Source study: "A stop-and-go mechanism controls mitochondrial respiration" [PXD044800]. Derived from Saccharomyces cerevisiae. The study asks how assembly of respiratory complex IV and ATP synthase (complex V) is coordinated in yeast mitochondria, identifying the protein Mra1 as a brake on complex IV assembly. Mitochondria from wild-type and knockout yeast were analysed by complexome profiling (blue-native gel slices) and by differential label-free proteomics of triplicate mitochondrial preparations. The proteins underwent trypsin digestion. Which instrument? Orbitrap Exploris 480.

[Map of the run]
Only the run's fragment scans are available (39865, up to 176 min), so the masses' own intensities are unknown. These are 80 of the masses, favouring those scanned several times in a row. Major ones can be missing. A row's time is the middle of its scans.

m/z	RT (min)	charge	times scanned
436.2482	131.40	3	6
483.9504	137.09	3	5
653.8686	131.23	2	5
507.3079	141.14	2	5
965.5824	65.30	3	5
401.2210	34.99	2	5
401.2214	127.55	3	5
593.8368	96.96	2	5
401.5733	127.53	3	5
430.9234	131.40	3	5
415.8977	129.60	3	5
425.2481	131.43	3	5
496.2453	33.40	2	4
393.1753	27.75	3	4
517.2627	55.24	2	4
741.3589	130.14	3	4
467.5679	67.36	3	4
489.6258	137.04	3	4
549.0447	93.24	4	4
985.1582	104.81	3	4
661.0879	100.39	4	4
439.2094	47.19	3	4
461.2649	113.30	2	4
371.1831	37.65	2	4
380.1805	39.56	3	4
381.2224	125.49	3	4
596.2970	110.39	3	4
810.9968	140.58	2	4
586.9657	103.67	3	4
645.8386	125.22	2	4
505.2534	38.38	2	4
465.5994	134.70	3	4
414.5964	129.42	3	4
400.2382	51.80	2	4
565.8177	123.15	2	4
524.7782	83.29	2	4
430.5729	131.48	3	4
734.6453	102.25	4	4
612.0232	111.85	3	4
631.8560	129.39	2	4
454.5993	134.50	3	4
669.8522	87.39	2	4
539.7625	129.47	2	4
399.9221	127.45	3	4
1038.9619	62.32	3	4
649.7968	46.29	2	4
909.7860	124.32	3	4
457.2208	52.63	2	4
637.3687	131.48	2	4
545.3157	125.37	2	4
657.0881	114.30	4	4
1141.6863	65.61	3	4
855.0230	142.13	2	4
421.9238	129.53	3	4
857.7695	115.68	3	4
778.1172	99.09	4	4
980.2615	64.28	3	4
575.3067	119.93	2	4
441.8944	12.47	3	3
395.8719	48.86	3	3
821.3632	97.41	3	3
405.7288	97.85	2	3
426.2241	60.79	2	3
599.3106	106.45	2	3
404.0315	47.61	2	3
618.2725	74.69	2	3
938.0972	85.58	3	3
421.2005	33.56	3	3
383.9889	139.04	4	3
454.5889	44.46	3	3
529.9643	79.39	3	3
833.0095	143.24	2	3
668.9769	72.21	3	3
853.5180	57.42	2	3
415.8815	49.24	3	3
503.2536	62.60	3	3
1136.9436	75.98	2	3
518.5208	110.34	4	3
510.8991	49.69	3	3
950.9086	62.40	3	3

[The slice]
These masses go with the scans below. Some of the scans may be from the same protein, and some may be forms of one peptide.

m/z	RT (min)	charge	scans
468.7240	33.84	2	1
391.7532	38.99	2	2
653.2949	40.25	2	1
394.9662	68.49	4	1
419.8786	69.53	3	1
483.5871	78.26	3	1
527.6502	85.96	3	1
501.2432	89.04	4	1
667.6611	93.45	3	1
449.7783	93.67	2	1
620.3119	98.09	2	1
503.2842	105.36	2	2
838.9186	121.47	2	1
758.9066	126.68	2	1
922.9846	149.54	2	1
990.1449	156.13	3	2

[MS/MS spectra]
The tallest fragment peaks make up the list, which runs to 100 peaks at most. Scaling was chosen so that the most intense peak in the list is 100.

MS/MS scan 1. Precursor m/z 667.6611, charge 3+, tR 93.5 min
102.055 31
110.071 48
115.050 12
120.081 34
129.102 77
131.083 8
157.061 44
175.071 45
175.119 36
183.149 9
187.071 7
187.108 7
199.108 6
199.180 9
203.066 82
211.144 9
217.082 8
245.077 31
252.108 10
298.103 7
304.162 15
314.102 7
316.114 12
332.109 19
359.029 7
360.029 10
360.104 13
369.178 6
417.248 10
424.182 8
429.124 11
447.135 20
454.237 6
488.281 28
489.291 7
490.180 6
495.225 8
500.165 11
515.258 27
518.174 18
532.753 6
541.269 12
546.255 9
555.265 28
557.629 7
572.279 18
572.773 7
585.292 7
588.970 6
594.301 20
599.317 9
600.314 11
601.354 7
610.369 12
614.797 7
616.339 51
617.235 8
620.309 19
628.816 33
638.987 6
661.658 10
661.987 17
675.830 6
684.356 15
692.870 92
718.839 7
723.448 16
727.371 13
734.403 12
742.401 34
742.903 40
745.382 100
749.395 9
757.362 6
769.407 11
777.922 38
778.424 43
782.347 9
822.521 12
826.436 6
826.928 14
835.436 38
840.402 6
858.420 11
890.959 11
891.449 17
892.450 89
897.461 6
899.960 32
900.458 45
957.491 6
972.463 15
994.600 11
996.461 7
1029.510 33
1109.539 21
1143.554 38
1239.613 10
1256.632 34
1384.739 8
Peptide candidates:
1. SDEDAVKLNHFEQAIER, 99%
Protein: Mitochondrial inner membrane m-AAA protease component YTA12 (YTA12, P40341)
Ion assignments:
175.12,y1
304.16,y2
417.25,y3
488.28,y4
616.34,y5
745.38,y6
892.45,y7
1029.51,y8
515.26,y8^2
1143.55,y9
572.28,y9^2
1256.63,y10
628.82,y10^2
1384.74,y11
692.87,y11^2
742.40,y12^2
777.92,y13^2
835.44,y14^2
899.96,y15^2
203.07,b2
332.11,b3
447.14,b4
518.17,b5
617.24,b6
858.42,b8
972.46,b9
555.27,b10^2
599.32,y5-NH3
727.37,y6-H2O
1239.61,y10-NH3
620.31,y10-NH3^2
684.36,y11-NH3^2
769.41,y13-NH3^2
826.44,y14-H2O^2
826.93,y14-NH3^2
890.96,y15-H2O^2
891.45,y15-NH3^2
314.10,b3-H2O
429.12,b4-H2O
500.17,b5-H2O
840.40,b8-H2O
546.26,b10-H2O^2
175.07,a2
490.18,a5
661.66,precursor-H2O^3
661.99,precursor-NH3^3
187.07,DA internal
217.08,DE-CO internal
245.08,DE internal
252.11,NH internal
298.10,EDA-H2O internal
316.11,EDA internal
360.10,DED internal
102.06,imm(E)
110.07,imm(H)
120.08,imm(F)
742.90,y12^2 M+1
778.42,y13^2 M+1
900.46,y15^2 M+1

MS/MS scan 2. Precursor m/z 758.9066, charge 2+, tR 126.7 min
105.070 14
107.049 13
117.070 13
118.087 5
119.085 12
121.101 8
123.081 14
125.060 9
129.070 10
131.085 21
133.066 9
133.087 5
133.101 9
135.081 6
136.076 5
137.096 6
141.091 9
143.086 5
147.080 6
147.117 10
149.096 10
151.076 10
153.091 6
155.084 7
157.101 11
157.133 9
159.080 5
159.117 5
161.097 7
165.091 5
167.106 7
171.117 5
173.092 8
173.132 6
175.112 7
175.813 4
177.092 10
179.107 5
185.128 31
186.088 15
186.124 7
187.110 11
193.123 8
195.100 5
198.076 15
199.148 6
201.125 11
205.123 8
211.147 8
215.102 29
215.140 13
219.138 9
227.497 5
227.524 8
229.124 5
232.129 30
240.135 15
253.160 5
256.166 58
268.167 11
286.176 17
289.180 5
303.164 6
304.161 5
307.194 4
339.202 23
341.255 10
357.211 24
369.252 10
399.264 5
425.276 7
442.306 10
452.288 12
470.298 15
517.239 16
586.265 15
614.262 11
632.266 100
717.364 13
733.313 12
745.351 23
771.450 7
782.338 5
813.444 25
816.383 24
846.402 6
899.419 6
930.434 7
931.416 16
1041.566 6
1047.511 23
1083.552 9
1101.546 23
Peptide candidates:
1. LAALTPGFSGADIANV, 99%
Protein: Mitochondrial inner membrane m-AAA protease component YTA12 (YTA12, P40341)
Ion assignments:
118.09,y1
232.13,y2
303.16,y3
1047.51,y11
185.13,b2
256.17,b3
369.25,b4
470.30,b5
771.45,b8
1101.55,b12
215.10,y2-NH3
452.29,b5-H2O
1083.55,b12-H2O
157.13,a2
341.26,a4
442.31,a5
268.17,ALT-H2O internal
286.18,ALT internal
357.21,AALT internal
517.24,PGFSGA internal

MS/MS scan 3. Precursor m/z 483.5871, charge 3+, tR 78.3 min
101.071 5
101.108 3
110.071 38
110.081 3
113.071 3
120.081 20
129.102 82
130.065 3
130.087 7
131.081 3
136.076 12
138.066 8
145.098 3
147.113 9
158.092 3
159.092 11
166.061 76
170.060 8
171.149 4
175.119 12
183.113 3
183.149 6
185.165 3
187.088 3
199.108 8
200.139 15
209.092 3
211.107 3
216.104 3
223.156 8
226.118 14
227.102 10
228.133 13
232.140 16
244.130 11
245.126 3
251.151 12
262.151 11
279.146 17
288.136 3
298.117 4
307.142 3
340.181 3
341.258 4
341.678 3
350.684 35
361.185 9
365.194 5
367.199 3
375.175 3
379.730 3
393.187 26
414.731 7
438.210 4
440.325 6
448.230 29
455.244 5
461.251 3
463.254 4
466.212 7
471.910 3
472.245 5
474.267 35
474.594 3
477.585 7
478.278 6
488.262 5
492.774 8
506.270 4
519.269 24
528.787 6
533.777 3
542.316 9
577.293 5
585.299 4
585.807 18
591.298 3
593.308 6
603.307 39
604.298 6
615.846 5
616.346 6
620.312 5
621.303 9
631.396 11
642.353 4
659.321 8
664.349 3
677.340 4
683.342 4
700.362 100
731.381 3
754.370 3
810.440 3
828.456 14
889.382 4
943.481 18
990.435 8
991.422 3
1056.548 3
Peptide candidates:
1. [Formyl]-HINIDKPELEGR, 90%
Protein: Mitochondrial inner membrane m-AAA protease component YTA12 (YTA12, P40341)
Ion assignments:
175.12,y1
232.14,y2
361.19,y3
474.27,y4
603.31,y5
700.36,y6
350.68,y6^2
828.46,y7
414.73,y7^2
943.48,y8
472.25,y8^2
528.79,y9^2
585.81,y10^2
642.35,y11^2
166.06,b1
279.15,b2
393.19,b3
506.27,b4
621.30,b5
158.09,y1-NH3
585.30,y5-H2O
683.34,y6-NH3
341.68,y6-H2O^2
810.44,y7-H2O
577.29,y10-NH3^2
375.18,b3-H2O
488.26,b4-H2O
245.13,b4-NH3^2
731.38,b6-H2O
138.07,a1
251.15,a2
365.19,a3
478.28,a4
477.59,precursor-H2O^3
199.11,PE-CO internal
200.14,IN-CO internal
209.09,PE-H2O internal
227.10,PE internal
228.13,IN internal
244.13,DK internal
101.11,imm(K)
110.07,imm(H)

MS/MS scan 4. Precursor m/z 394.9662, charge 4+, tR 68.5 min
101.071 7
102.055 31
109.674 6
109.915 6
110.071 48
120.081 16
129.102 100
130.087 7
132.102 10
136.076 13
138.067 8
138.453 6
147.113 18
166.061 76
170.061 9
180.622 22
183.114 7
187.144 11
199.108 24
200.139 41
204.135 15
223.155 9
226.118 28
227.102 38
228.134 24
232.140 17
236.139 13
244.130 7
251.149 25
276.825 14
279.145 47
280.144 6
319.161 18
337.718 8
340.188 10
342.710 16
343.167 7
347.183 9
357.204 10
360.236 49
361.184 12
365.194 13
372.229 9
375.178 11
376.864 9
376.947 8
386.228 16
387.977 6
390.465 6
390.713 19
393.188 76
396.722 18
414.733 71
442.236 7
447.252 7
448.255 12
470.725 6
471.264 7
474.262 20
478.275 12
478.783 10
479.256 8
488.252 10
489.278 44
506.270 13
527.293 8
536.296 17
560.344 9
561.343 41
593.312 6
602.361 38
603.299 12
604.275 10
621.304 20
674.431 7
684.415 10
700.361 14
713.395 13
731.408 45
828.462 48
Relative to scan 3, this peptide measures about 128.10 Da heavier. Recurring here: that scan's b1, b2, b3, b4 and b5. Shifted by that mass: scan 3's y2 to 360.24 (y3 here), y3 to 489.28 (y4 here), y4 to 602.36 (y5 here), y5 to 731.41 (y6 here), y6 to 828.46 (y7 here).
Peptide candidates:
1. [Formyl]-HINIDKPELEGRK, 70%
2. none of these, 30%
Protein: Mitochondrial inner membrane m-AAA protease component YTA12 (YTA12, P40341), if the peptide is right
Ion assignments:
147.11,y1
360.24,y3
180.62,y3^2
489.28,y4
602.36,y5
731.41,y6
828.46,y7
414.73,y7^2
276.83,y7^3
478.78,y8^2
536.30,y9^2
471.26,y12^3
166.06,b1
279.15,b2
393.19,b3
506.27,b4
621.30,b5
488.25,b8^2
129.10,y1-H2O
130.09,y1-NH3
236.14,y4-H2O^2
713.40,y6-H2O
357.20,y6-H2O^2
527.29,y9-H2O^2
375.18,b3-H2O
603.30,b5-H2O
604.28,b5-NH3
138.07,a1
251.15,a2
365.19,a3
478.28,a4
390.47,precursor-H2O^4
390.71,precursor-NH3^4
199.11,PE-CO internal
200.14,IN-CO internal
227.10,PE internal
228.13,IN internal
244.13,DK internal
340.19,PEL internal
102.06,imm(E)
110.07,imm(H)

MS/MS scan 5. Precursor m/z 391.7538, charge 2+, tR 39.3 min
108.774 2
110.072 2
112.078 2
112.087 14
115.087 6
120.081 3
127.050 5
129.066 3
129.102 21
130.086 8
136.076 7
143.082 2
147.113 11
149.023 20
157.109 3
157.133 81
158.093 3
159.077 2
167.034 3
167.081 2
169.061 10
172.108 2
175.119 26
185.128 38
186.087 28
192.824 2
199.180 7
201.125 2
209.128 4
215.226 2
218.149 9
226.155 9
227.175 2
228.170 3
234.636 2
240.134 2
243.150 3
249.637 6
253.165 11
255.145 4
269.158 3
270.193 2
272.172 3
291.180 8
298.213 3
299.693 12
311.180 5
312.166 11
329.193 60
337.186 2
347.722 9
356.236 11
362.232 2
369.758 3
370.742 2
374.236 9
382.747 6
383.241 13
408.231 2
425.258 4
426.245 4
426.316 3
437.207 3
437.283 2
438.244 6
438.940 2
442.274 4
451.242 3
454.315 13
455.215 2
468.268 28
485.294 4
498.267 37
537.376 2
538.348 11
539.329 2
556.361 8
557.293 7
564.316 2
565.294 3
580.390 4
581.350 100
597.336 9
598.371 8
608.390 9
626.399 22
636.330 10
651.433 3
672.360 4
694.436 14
Peptide candidates:
1. ALLRPGR, 95%
Protein: Mitochondrial inner membrane m-AAA protease component YTA12 (YTA12, P40341) (or a close relative)
Ion assignments:
175.12,y1
329.19,y3
485.29,y4
243.15,y4^2
299.69,y5^2
356.24,y6^2
185.13,b2
298.21,b3
454.32,b4
608.39,b6
157.11,y1-H2O
158.09,y1-NH3
311.18,y3-H2O
312.17,y3-NH3
468.27,y4-NH3
234.64,y4-NH3^2
581.35,y5-NH3
291.18,y5-NH3^2
694.44,y6-NH3
347.72,y6-NH3^2
437.28,b4-NH3
157.13,a2
426.32,a4
580.39,a6
382.75,precursor-H2O^2
383.24,precursor-NH3^2
199.18,LL-CO internal
227.18,LL internal
270.19,LR internal
112.09,imm(R-NH3)

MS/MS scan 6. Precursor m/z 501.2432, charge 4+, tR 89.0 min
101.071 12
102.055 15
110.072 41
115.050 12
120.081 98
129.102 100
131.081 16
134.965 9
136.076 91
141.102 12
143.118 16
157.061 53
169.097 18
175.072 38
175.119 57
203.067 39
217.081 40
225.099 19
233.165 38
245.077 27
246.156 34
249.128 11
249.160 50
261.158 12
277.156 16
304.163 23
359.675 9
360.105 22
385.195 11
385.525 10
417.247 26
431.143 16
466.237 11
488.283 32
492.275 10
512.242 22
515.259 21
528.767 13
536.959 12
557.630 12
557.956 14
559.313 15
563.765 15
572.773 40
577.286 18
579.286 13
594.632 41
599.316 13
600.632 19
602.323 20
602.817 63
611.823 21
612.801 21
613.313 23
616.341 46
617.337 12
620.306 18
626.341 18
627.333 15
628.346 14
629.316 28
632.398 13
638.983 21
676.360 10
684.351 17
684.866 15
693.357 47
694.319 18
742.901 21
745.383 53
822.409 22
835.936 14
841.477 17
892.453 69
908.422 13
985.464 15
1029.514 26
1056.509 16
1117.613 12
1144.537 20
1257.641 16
Against scan 1, this peptide measures about 0.98 Da heavier. Recurring here: that scan's y2, y3, y4, y5, y6, y7, y8 and y8^2. Moved by the same mass, divided by the ion's charge: that scan's y9 to 1144.54, y9^2 to 572.77, y10 to 1257.64, y10^2 to 629.32, y11^2 to 693.36.
Peptide candidates:
1. SDEDAVKLN[Deamidated]HFEQAIER, 99%
Protein: Mitochondrial inner membrane m-AAA protease component YTA12 (YTA12, P40341)
Ion assignments:
175.12,y1
304.16,y2
417.25,y3
488.28,y4
616.34,y5
745.38,y6
892.45,y7
1029.51,y8
515.26,y8^2
1144.54,y9
572.77,y9^2
1257.64,y10
629.32,y10^2
693.36,y11^2
742.90,y12^2
835.94,y14^2
557.63,y14^3
600.63,y15^3
638.98,y16^3
203.07,b2
599.32,y5-NH3
563.77,y9-H2O^2
620.31,y10-H2O^2
684.35,y11-H2O^2
175.07,a2
217.08,DE-CO internal
245.08,DE internal
360.11,DED internal
431.14,DEDA internal
101.07,imm(Q)
102.06,imm(E)
110.07,imm(H)
120.08,imm(F)

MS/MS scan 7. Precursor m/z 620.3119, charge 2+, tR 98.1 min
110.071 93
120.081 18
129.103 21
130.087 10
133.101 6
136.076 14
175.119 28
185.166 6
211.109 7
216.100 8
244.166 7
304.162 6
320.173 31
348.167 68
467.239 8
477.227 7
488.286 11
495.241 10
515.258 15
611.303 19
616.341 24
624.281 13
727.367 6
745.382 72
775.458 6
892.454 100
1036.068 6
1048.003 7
Compared with scan 1, the neutral mass is about 761.35 Da lighter. Recurring here: scan 1's y1, y2, y4, y5, y6, y7 and y8^2. Shifted by that mass: scan 1's b9 to 211.11 (b2 here).
Peptide candidates:
1. LN[Ammonia-loss]HFEQAIER, 75%
2. none of these, 25%
Protein: Mitochondrial inner membrane m-AAA protease component YTA12 (YTA12, P40341), if the peptide is right
Ion assignments:
175.12,y1
304.16,y2
488.29,y4
616.34,y5
745.38,y6
892.45,y7
515.26,y8^2
211.11,b2
348.17,b3
495.24,b4
624.28,b5
727.37,y6-H2O
477.23,b4-H2O
320.17,a3
467.24,a4
611.30,precursor-H2O^2
110.07,imm(H)
120.08,imm(F)

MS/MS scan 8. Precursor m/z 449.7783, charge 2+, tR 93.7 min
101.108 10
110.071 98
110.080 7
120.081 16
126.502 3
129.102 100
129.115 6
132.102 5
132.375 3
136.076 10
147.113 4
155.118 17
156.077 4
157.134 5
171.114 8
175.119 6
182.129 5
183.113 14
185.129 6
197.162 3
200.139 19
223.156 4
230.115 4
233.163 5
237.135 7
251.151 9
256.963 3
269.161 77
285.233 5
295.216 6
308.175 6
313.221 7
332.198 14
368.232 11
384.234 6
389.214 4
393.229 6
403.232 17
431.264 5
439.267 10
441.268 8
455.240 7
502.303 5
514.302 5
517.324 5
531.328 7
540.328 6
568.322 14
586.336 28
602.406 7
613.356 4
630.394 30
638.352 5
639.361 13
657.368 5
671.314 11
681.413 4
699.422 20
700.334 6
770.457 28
Peptide candidates:
1. KAIFAVHL, 99%
Protein: Mitochondrial inner membrane m-AAA protease component YTA12 (YTA12, P40341)
Ion assignments:
132.10,y1
269.16,y2
368.23,y3
439.27,y4
586.34,y5
699.42,y6
770.46,y7
200.14,b2
313.22,b3
531.33,b5
630.39,b6
384.23,b7^2
251.15,y2-H2O
182.13,b2-H2O
183.11,b2-NH3
295.22,b3-H2O
514.30,b5-NH3
101.11,a1
285.23,a3
602.41,a6
441.27,precursor-NH3^2
157.13,AI-CO internal
171.11,AV internal
185.13,AI internal
237.14,VH internal
308.18,AVH internal
332.20,AIF internal
403.23,AIFA internal
431.26,IFAV internal
455.24,FAVH internal
110.07,imm(H)
120.08,imm(F)

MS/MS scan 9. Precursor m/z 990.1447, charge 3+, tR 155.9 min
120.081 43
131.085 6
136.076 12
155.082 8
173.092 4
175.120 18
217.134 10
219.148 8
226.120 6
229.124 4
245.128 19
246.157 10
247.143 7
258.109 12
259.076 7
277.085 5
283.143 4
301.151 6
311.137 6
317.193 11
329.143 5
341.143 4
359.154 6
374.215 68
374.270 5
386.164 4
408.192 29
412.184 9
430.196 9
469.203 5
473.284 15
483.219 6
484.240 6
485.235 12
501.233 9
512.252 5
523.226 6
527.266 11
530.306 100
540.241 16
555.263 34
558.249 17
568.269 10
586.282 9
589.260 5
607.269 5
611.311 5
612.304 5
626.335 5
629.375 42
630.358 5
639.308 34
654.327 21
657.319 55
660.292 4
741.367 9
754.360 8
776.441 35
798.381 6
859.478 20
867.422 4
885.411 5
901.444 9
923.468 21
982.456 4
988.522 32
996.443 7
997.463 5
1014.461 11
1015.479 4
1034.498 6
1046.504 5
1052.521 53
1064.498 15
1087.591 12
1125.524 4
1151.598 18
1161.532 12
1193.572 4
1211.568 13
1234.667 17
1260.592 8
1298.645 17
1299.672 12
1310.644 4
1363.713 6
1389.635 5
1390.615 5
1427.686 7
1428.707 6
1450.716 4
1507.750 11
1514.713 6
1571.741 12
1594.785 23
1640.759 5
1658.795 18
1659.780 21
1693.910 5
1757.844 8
Peptide candidates:
1. ATAGEAGVPFYFVSGSEFVEM[Oxidation]FVGVGAAR, 99%
Protein: Mitochondrial inner membrane m-AAA protease component YTA12 (YTA12, P40341)
Ion assignments:
175.12,y1
246.16,y2
317.19,y3
374.22,y4
473.28,y5
530.31,y6
629.38,y7
776.44,y8
923.47,y9
1052.52,y10
1151.60,y11
1298.65,y12
1427.69,y13
1514.71,y14
1571.74,y15
1658.80,y16
1757.84,y17
1034.50,y19^2
173.09,b2
301.15,b4
430.20,b5
501.23,b6
558.25,b7
657.32,b8
754.36,b9
901.44,b10
1064.50,b11
1211.57,b12
1310.64,b13
859.48,y9-CH4SO
988.52,y10-CH4SO
1087.59,y11-CH4SO
1234.67,y12-CH4SO
1507.75,y15-CH4SO
1594.79,y16-CH4SO
1640.76,y16-H2O
155.08,b2-H2O
226.12,b3-H2O
283.14,b4-H2O
412.18,b5-H2O
483.22,b6-H2O
540.24,b7-H2O
639.31,b8-H2O
1046.50,b11-H2O
1193.57,b12-H2O
217.13,PF-CO internal
219.15,FV-CO internal
245.13,PF internal
247.14,FV internal
258.11,AGE internal
259.08,EM[Oxidation]-H2O internal
277.09,EM[Oxidation] internal
311.14,FY internal
329.14,AGEA internal
359.15,TAGE internal
408.19,PFY internal
523.23,FVEM[Oxidation] internal
555.26,PFYF internal
654.33,PFYFV internal
120.08,imm(F)
136.08,imm(Y)

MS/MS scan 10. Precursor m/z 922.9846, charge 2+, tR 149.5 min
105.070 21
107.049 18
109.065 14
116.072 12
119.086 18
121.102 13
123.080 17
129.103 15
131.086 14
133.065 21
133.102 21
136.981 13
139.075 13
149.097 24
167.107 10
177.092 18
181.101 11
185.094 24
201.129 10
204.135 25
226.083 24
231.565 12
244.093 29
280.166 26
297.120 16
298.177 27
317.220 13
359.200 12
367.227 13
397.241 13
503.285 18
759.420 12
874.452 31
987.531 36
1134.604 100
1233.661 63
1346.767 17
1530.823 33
Peptide candidates:
1. ENAPSIVFIDE[Methyl]IDAIGK, 80%
2. none of these, 20%
Protein: Mitochondrial inner membrane m-AAA protease component YTA12 (YTA12, P40341), if the peptide is right
Ion assignments:
204.14,y2
317.22,y3
503.29,y5
759.42,y7
874.45,y8
987.53,y9
1134.60,y10
1233.66,y11
1346.77,y12
1530.82,y14
244.09,b2
129.10,y1-H2O
226.08,b2-H2O
297.12,b3-H2O
185.09,PS internal
280.17,PSI-H2O internal
298.18,PSI internal

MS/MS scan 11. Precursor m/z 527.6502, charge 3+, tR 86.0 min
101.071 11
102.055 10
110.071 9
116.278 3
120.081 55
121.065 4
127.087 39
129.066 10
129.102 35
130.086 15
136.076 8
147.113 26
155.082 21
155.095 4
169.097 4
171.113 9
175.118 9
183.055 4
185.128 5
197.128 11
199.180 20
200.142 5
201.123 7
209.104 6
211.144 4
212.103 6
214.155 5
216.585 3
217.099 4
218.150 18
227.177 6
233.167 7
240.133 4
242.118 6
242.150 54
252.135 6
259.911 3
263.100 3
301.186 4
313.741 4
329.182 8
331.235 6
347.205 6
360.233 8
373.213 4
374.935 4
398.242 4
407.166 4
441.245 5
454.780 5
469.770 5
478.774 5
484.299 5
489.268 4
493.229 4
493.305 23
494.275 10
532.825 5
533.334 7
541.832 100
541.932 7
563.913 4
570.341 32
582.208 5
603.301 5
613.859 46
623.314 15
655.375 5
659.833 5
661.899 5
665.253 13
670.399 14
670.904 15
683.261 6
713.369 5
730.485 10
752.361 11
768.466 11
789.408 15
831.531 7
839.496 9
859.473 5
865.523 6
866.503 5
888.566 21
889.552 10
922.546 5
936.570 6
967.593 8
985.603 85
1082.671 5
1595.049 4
Peptide candidates:
1. GAILSGPPGTGKTLLAK, 99%
Protein: Mitochondrial inner membrane m-AAA protease component YTA12 (YTA12, P40341) (or a close relative)
Ion assignments:
147.11,y1
218.15,y2
331.24,y3
730.49,y7
831.53,y8
985.60,y10
493.31,y10^2
541.83,y11^2
570.34,y12^2
613.86,y13^2
670.40,y14^2
129.07,b2
242.15,b3
129.10,y1-H2O
130.09,y1-NH3
201.12,y2-NH3
967.59,y10-H2O
484.30,y10-H2O^2
532.83,y11-H2O^2
101.07,a2
214.16,a3
127.09,GP-CO internal
155.08,GP internal
185.13,AI internal
199.18,IL-CO internal
227.18,IL internal
252.14,GPP internal
441.25,PGTGK internal
670.90,y14^2 M+1

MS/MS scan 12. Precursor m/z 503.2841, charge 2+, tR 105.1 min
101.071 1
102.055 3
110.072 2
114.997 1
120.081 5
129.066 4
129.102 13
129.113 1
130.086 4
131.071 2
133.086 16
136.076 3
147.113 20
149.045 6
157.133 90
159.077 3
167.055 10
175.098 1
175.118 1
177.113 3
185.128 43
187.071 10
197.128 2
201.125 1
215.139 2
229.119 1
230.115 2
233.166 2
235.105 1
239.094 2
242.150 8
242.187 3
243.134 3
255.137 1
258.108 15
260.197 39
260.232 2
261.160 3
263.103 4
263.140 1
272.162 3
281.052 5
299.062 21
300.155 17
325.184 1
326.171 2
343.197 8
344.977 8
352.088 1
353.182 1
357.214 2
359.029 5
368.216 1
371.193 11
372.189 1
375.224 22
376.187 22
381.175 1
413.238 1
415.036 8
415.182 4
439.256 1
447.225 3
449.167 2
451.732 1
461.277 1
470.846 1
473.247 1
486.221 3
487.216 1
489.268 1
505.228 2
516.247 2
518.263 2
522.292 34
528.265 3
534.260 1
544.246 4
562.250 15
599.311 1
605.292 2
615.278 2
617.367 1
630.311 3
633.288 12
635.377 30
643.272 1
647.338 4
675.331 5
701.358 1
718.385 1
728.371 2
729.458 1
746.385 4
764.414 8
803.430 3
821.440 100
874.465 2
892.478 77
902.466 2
Peptide candidates:
1. LAGEIFDLK, 99%
Protein: Mitochondrial inner membrane m-AAA protease component YTA12 (YTA12, P40341)
Ion assignments:
147.11,y1
260.20,y2
375.22,y3
522.29,y4
635.38,y5
764.41,y6
821.44,y7
892.48,y8
185.13,b2
242.15,b3
371.19,b4
129.10,y1-H2O
130.09,y1-NH3
242.19,y2-H2O
357.21,y3-H2O
617.37,y5-H2O
803.43,y7-H2O
874.47,y8-H2O
353.18,b4-H2O
157.13,a2
343.20,a4
101.07,AG-CO internal
129.07,AG internal
159.08,GE-CO internal
187.07,GE internal
201.13,DL-CO internal
215.14,EI-CO internal
229.12,DL internal
233.17,IF-CO internal
243.13,EI internal
258.11,AGE internal
261.16,IF internal
263.10,FD internal
300.16,GEI internal
376.19,IFD internal
447.23,GEIF internal
489.27,IFDL internal
505.23,EIFD internal
102.06,imm(E)
120.08,imm(F)

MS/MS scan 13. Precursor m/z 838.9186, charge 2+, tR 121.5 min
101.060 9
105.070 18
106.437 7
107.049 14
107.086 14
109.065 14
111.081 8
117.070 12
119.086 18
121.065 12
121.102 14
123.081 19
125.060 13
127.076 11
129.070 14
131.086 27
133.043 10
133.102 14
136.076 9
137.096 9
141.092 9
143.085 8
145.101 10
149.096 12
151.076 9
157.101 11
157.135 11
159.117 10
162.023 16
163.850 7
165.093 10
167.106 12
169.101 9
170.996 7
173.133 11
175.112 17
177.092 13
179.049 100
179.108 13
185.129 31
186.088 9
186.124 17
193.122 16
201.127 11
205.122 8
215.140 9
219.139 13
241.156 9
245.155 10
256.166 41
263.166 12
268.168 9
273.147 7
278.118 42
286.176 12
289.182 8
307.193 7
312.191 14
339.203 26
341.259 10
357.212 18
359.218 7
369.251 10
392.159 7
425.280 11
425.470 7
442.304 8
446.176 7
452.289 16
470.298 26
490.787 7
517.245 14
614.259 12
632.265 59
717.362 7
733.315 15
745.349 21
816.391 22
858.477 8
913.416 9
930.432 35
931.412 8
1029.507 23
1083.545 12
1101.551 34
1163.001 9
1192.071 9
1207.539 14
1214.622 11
Compared with scan 2, this peptide measures about 160.02 Da heavier. Recurring here: scan 2's b2, b3, b4, b5 and b12. Moved by the same mass: that scan's y1 to 278.12 (y2 here), y2 to 392.16 (y3 here), y11 to 1207.54 (y12 here).
Peptide candidates:
1. LAALTPGFSGADIANVC[Carbamidomethyl], 99%
Protein: Mitochondrial inner membrane m-AAA protease component YTA12 (YTA12, P40341)
Ion assignments:
179.05,y1
278.12,y2
392.16,y3
1207.54,y12
185.13,b2
256.17,b3
369.25,b4
470.30,b5
858.48,b9
1101.55,b12
446.18,y4-NH3
452.29,b5-H2O
1083.55,b12-H2O
157.14,a2
442.30,a5
268.17,ALT-H2O internal
286.18,ALT internal
312.19,LTP internal
357.21,AALT internal
133.04,imm(C(cam))

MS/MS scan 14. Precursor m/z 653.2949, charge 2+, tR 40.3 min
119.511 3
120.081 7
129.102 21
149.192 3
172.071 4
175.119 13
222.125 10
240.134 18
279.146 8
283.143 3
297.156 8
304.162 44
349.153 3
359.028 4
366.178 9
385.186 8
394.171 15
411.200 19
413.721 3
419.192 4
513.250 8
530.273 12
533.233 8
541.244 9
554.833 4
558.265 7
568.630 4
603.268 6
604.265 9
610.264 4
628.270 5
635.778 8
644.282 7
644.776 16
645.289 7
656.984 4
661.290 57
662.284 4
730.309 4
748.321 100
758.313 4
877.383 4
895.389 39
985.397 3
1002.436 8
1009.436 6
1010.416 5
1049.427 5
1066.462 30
Peptide candidates:
1. [Gln->pyro-Glu]-QKGNFSGANDER, 99%
Protein: Mitochondrial inner membrane m-AAA protease component YTA12 (YTA12, P40341)
Ion assignments:
175.12,y1
304.16,y2
419.19,y3
533.23,y4
604.27,y5
661.29,y6
748.32,y7
895.39,y8
1009.44,y9
1066.46,y10
240.13,b2
297.16,b3
411.20,b4
558.27,b5
645.29,b6
1002.44,b10
730.31,y7-H2O
877.38,y8-H2O
1049.43,y10-NH3
222.13,b2-H2O
279.15,b3-H2O
394.17,b4-NH3
541.24,b5-NH3
628.27,b6-NH3
985.40,b10-NH3
530.27,a5
644.28,precursor-H2O^2
644.78,precursor-NH3^2
172.07,GN internal
349.15,NFS internal
120.08,imm(F)

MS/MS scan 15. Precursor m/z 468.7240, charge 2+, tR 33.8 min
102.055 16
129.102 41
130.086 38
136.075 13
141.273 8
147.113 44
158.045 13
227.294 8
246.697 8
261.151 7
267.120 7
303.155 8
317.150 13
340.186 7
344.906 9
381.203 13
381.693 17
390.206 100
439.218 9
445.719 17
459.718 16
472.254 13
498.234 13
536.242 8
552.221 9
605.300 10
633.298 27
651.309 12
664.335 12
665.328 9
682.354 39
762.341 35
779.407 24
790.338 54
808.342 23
Peptide candidates:
1. [Formyl]-EPSRYEK, 90%
Protein: Mitochondrial inner membrane m-AAA protease component YTA12 (YTA12, P40341)
Ion assignments:
147.11,y1
439.22,y3
682.35,y5
779.41,y6
390.21,y6^2
158.05,b1
498.23,b4
790.34,b6
129.10,y1-H2O
130.09,y1-NH3
664.34,y5-H2O
665.33,y5-NH3
381.20,y6-H2O^2
381.69,y6-NH3^2
762.34,a6
459.72,precursor-H2O^2
633.30,PSRYE internal
102.06,imm(E)
136.08,imm(Y)

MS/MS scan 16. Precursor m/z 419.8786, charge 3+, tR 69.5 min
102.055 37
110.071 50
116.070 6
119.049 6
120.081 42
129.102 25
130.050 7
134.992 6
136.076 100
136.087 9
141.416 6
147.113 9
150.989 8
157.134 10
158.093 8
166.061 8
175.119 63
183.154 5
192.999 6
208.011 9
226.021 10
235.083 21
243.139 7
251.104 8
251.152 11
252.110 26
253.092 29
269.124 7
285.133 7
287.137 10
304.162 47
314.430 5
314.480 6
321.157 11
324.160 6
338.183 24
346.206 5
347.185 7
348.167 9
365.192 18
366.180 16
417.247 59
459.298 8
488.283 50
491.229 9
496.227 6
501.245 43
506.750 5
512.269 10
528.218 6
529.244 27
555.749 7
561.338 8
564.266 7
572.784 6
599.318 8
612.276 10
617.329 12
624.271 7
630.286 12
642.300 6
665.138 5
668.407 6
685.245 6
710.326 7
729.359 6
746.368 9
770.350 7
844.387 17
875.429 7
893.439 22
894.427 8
Compared with scan 6, this peptide measures about 744.33 Da lighter. Shared peaks include that scan's y1, y2, y3, y4 and y9^2.
Peptide candidates:
1. LNHFEQ[Deamidated]AIER, 99%
Protein: Mitochondrial inner membrane m-AAA protease component YTA12 (YTA12, P40341)
Ion assignments:
175.12,y1
304.16,y2
417.25,y3
488.28,y4
617.33,y5
746.37,y6
893.44,y7
572.78,y9^2
365.19,b3
512.27,b4
321.16,b5^2
770.35,b6
158.09,y1-NH3
287.14,y2-NH3
599.32,y5-H2O
875.43,y7-H2O
506.75,y8-H2O^2
564.27,y9-NH3^2
347.19,b3-H2O
348.17,b3-NH3
624.27,b5-NH3
252.11,NH internal
285.13,HF internal
102.06,imm(E)
110.07,imm(H)
120.08,imm(F)

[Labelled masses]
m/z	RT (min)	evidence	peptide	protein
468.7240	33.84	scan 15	[Formyl]-EPSRYEK	YTA12
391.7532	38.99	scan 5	ALLRPGR	YTA12 (or a close relative)
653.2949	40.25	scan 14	[Gln->pyro-Glu]-QKGNFSGANDER	YTA12
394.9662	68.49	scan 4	[Formyl]-HINIDKPELEGRK (uncertain)	YTA12, if the peptide is right
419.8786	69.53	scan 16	LNHFEQ[Deamidated]AIER	YTA12
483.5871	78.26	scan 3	[Formyl]-HINIDKPELEGR	YTA12
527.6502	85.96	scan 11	GAILSGPPGTGKTLLAK	YTA12 (or a close relative)
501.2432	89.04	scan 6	SDEDAVKLN[Deamidated]HFEQAIER	YTA12
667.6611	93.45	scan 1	SDEDAVKLNHFEQAIER	YTA12
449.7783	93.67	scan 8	KAIFAVHL	YTA12
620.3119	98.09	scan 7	LN[Ammonia-loss]HFEQAIER (uncertain)	YTA12, if the peptide is right
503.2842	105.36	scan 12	LAGEIFDLK	YTA12
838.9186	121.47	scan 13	LAALTPGFSGADIANVC[Carbamidomethyl]	YTA12
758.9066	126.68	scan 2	LAALTPGFSGADIANV	YTA12
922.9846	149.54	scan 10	ENAPSIVFIDE[Methyl]IDAIGK (uncertain)	YTA12, if the peptide is right
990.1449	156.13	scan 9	ATAGEAGVPFYFVSGSEFVEM[Oxidation]FVGVGAAR	YTA12

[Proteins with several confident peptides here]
- Scans 1, 2, 3, 5, 6, 8, 9, 11, 12, 13, 14, 15 and 16: 12 peptides of Mitochondrial inner membrane m-AAA protease component YTA12 (YTA12, P40341). These scans cover residues 369-375, 383-428, 457-468, 503-509, 513-532, 537-545, 548-564 and 574-590 of its 825 residues. 2 of the peptides could also come from a close relative. Scans 4, 7 and 10 may belong here too.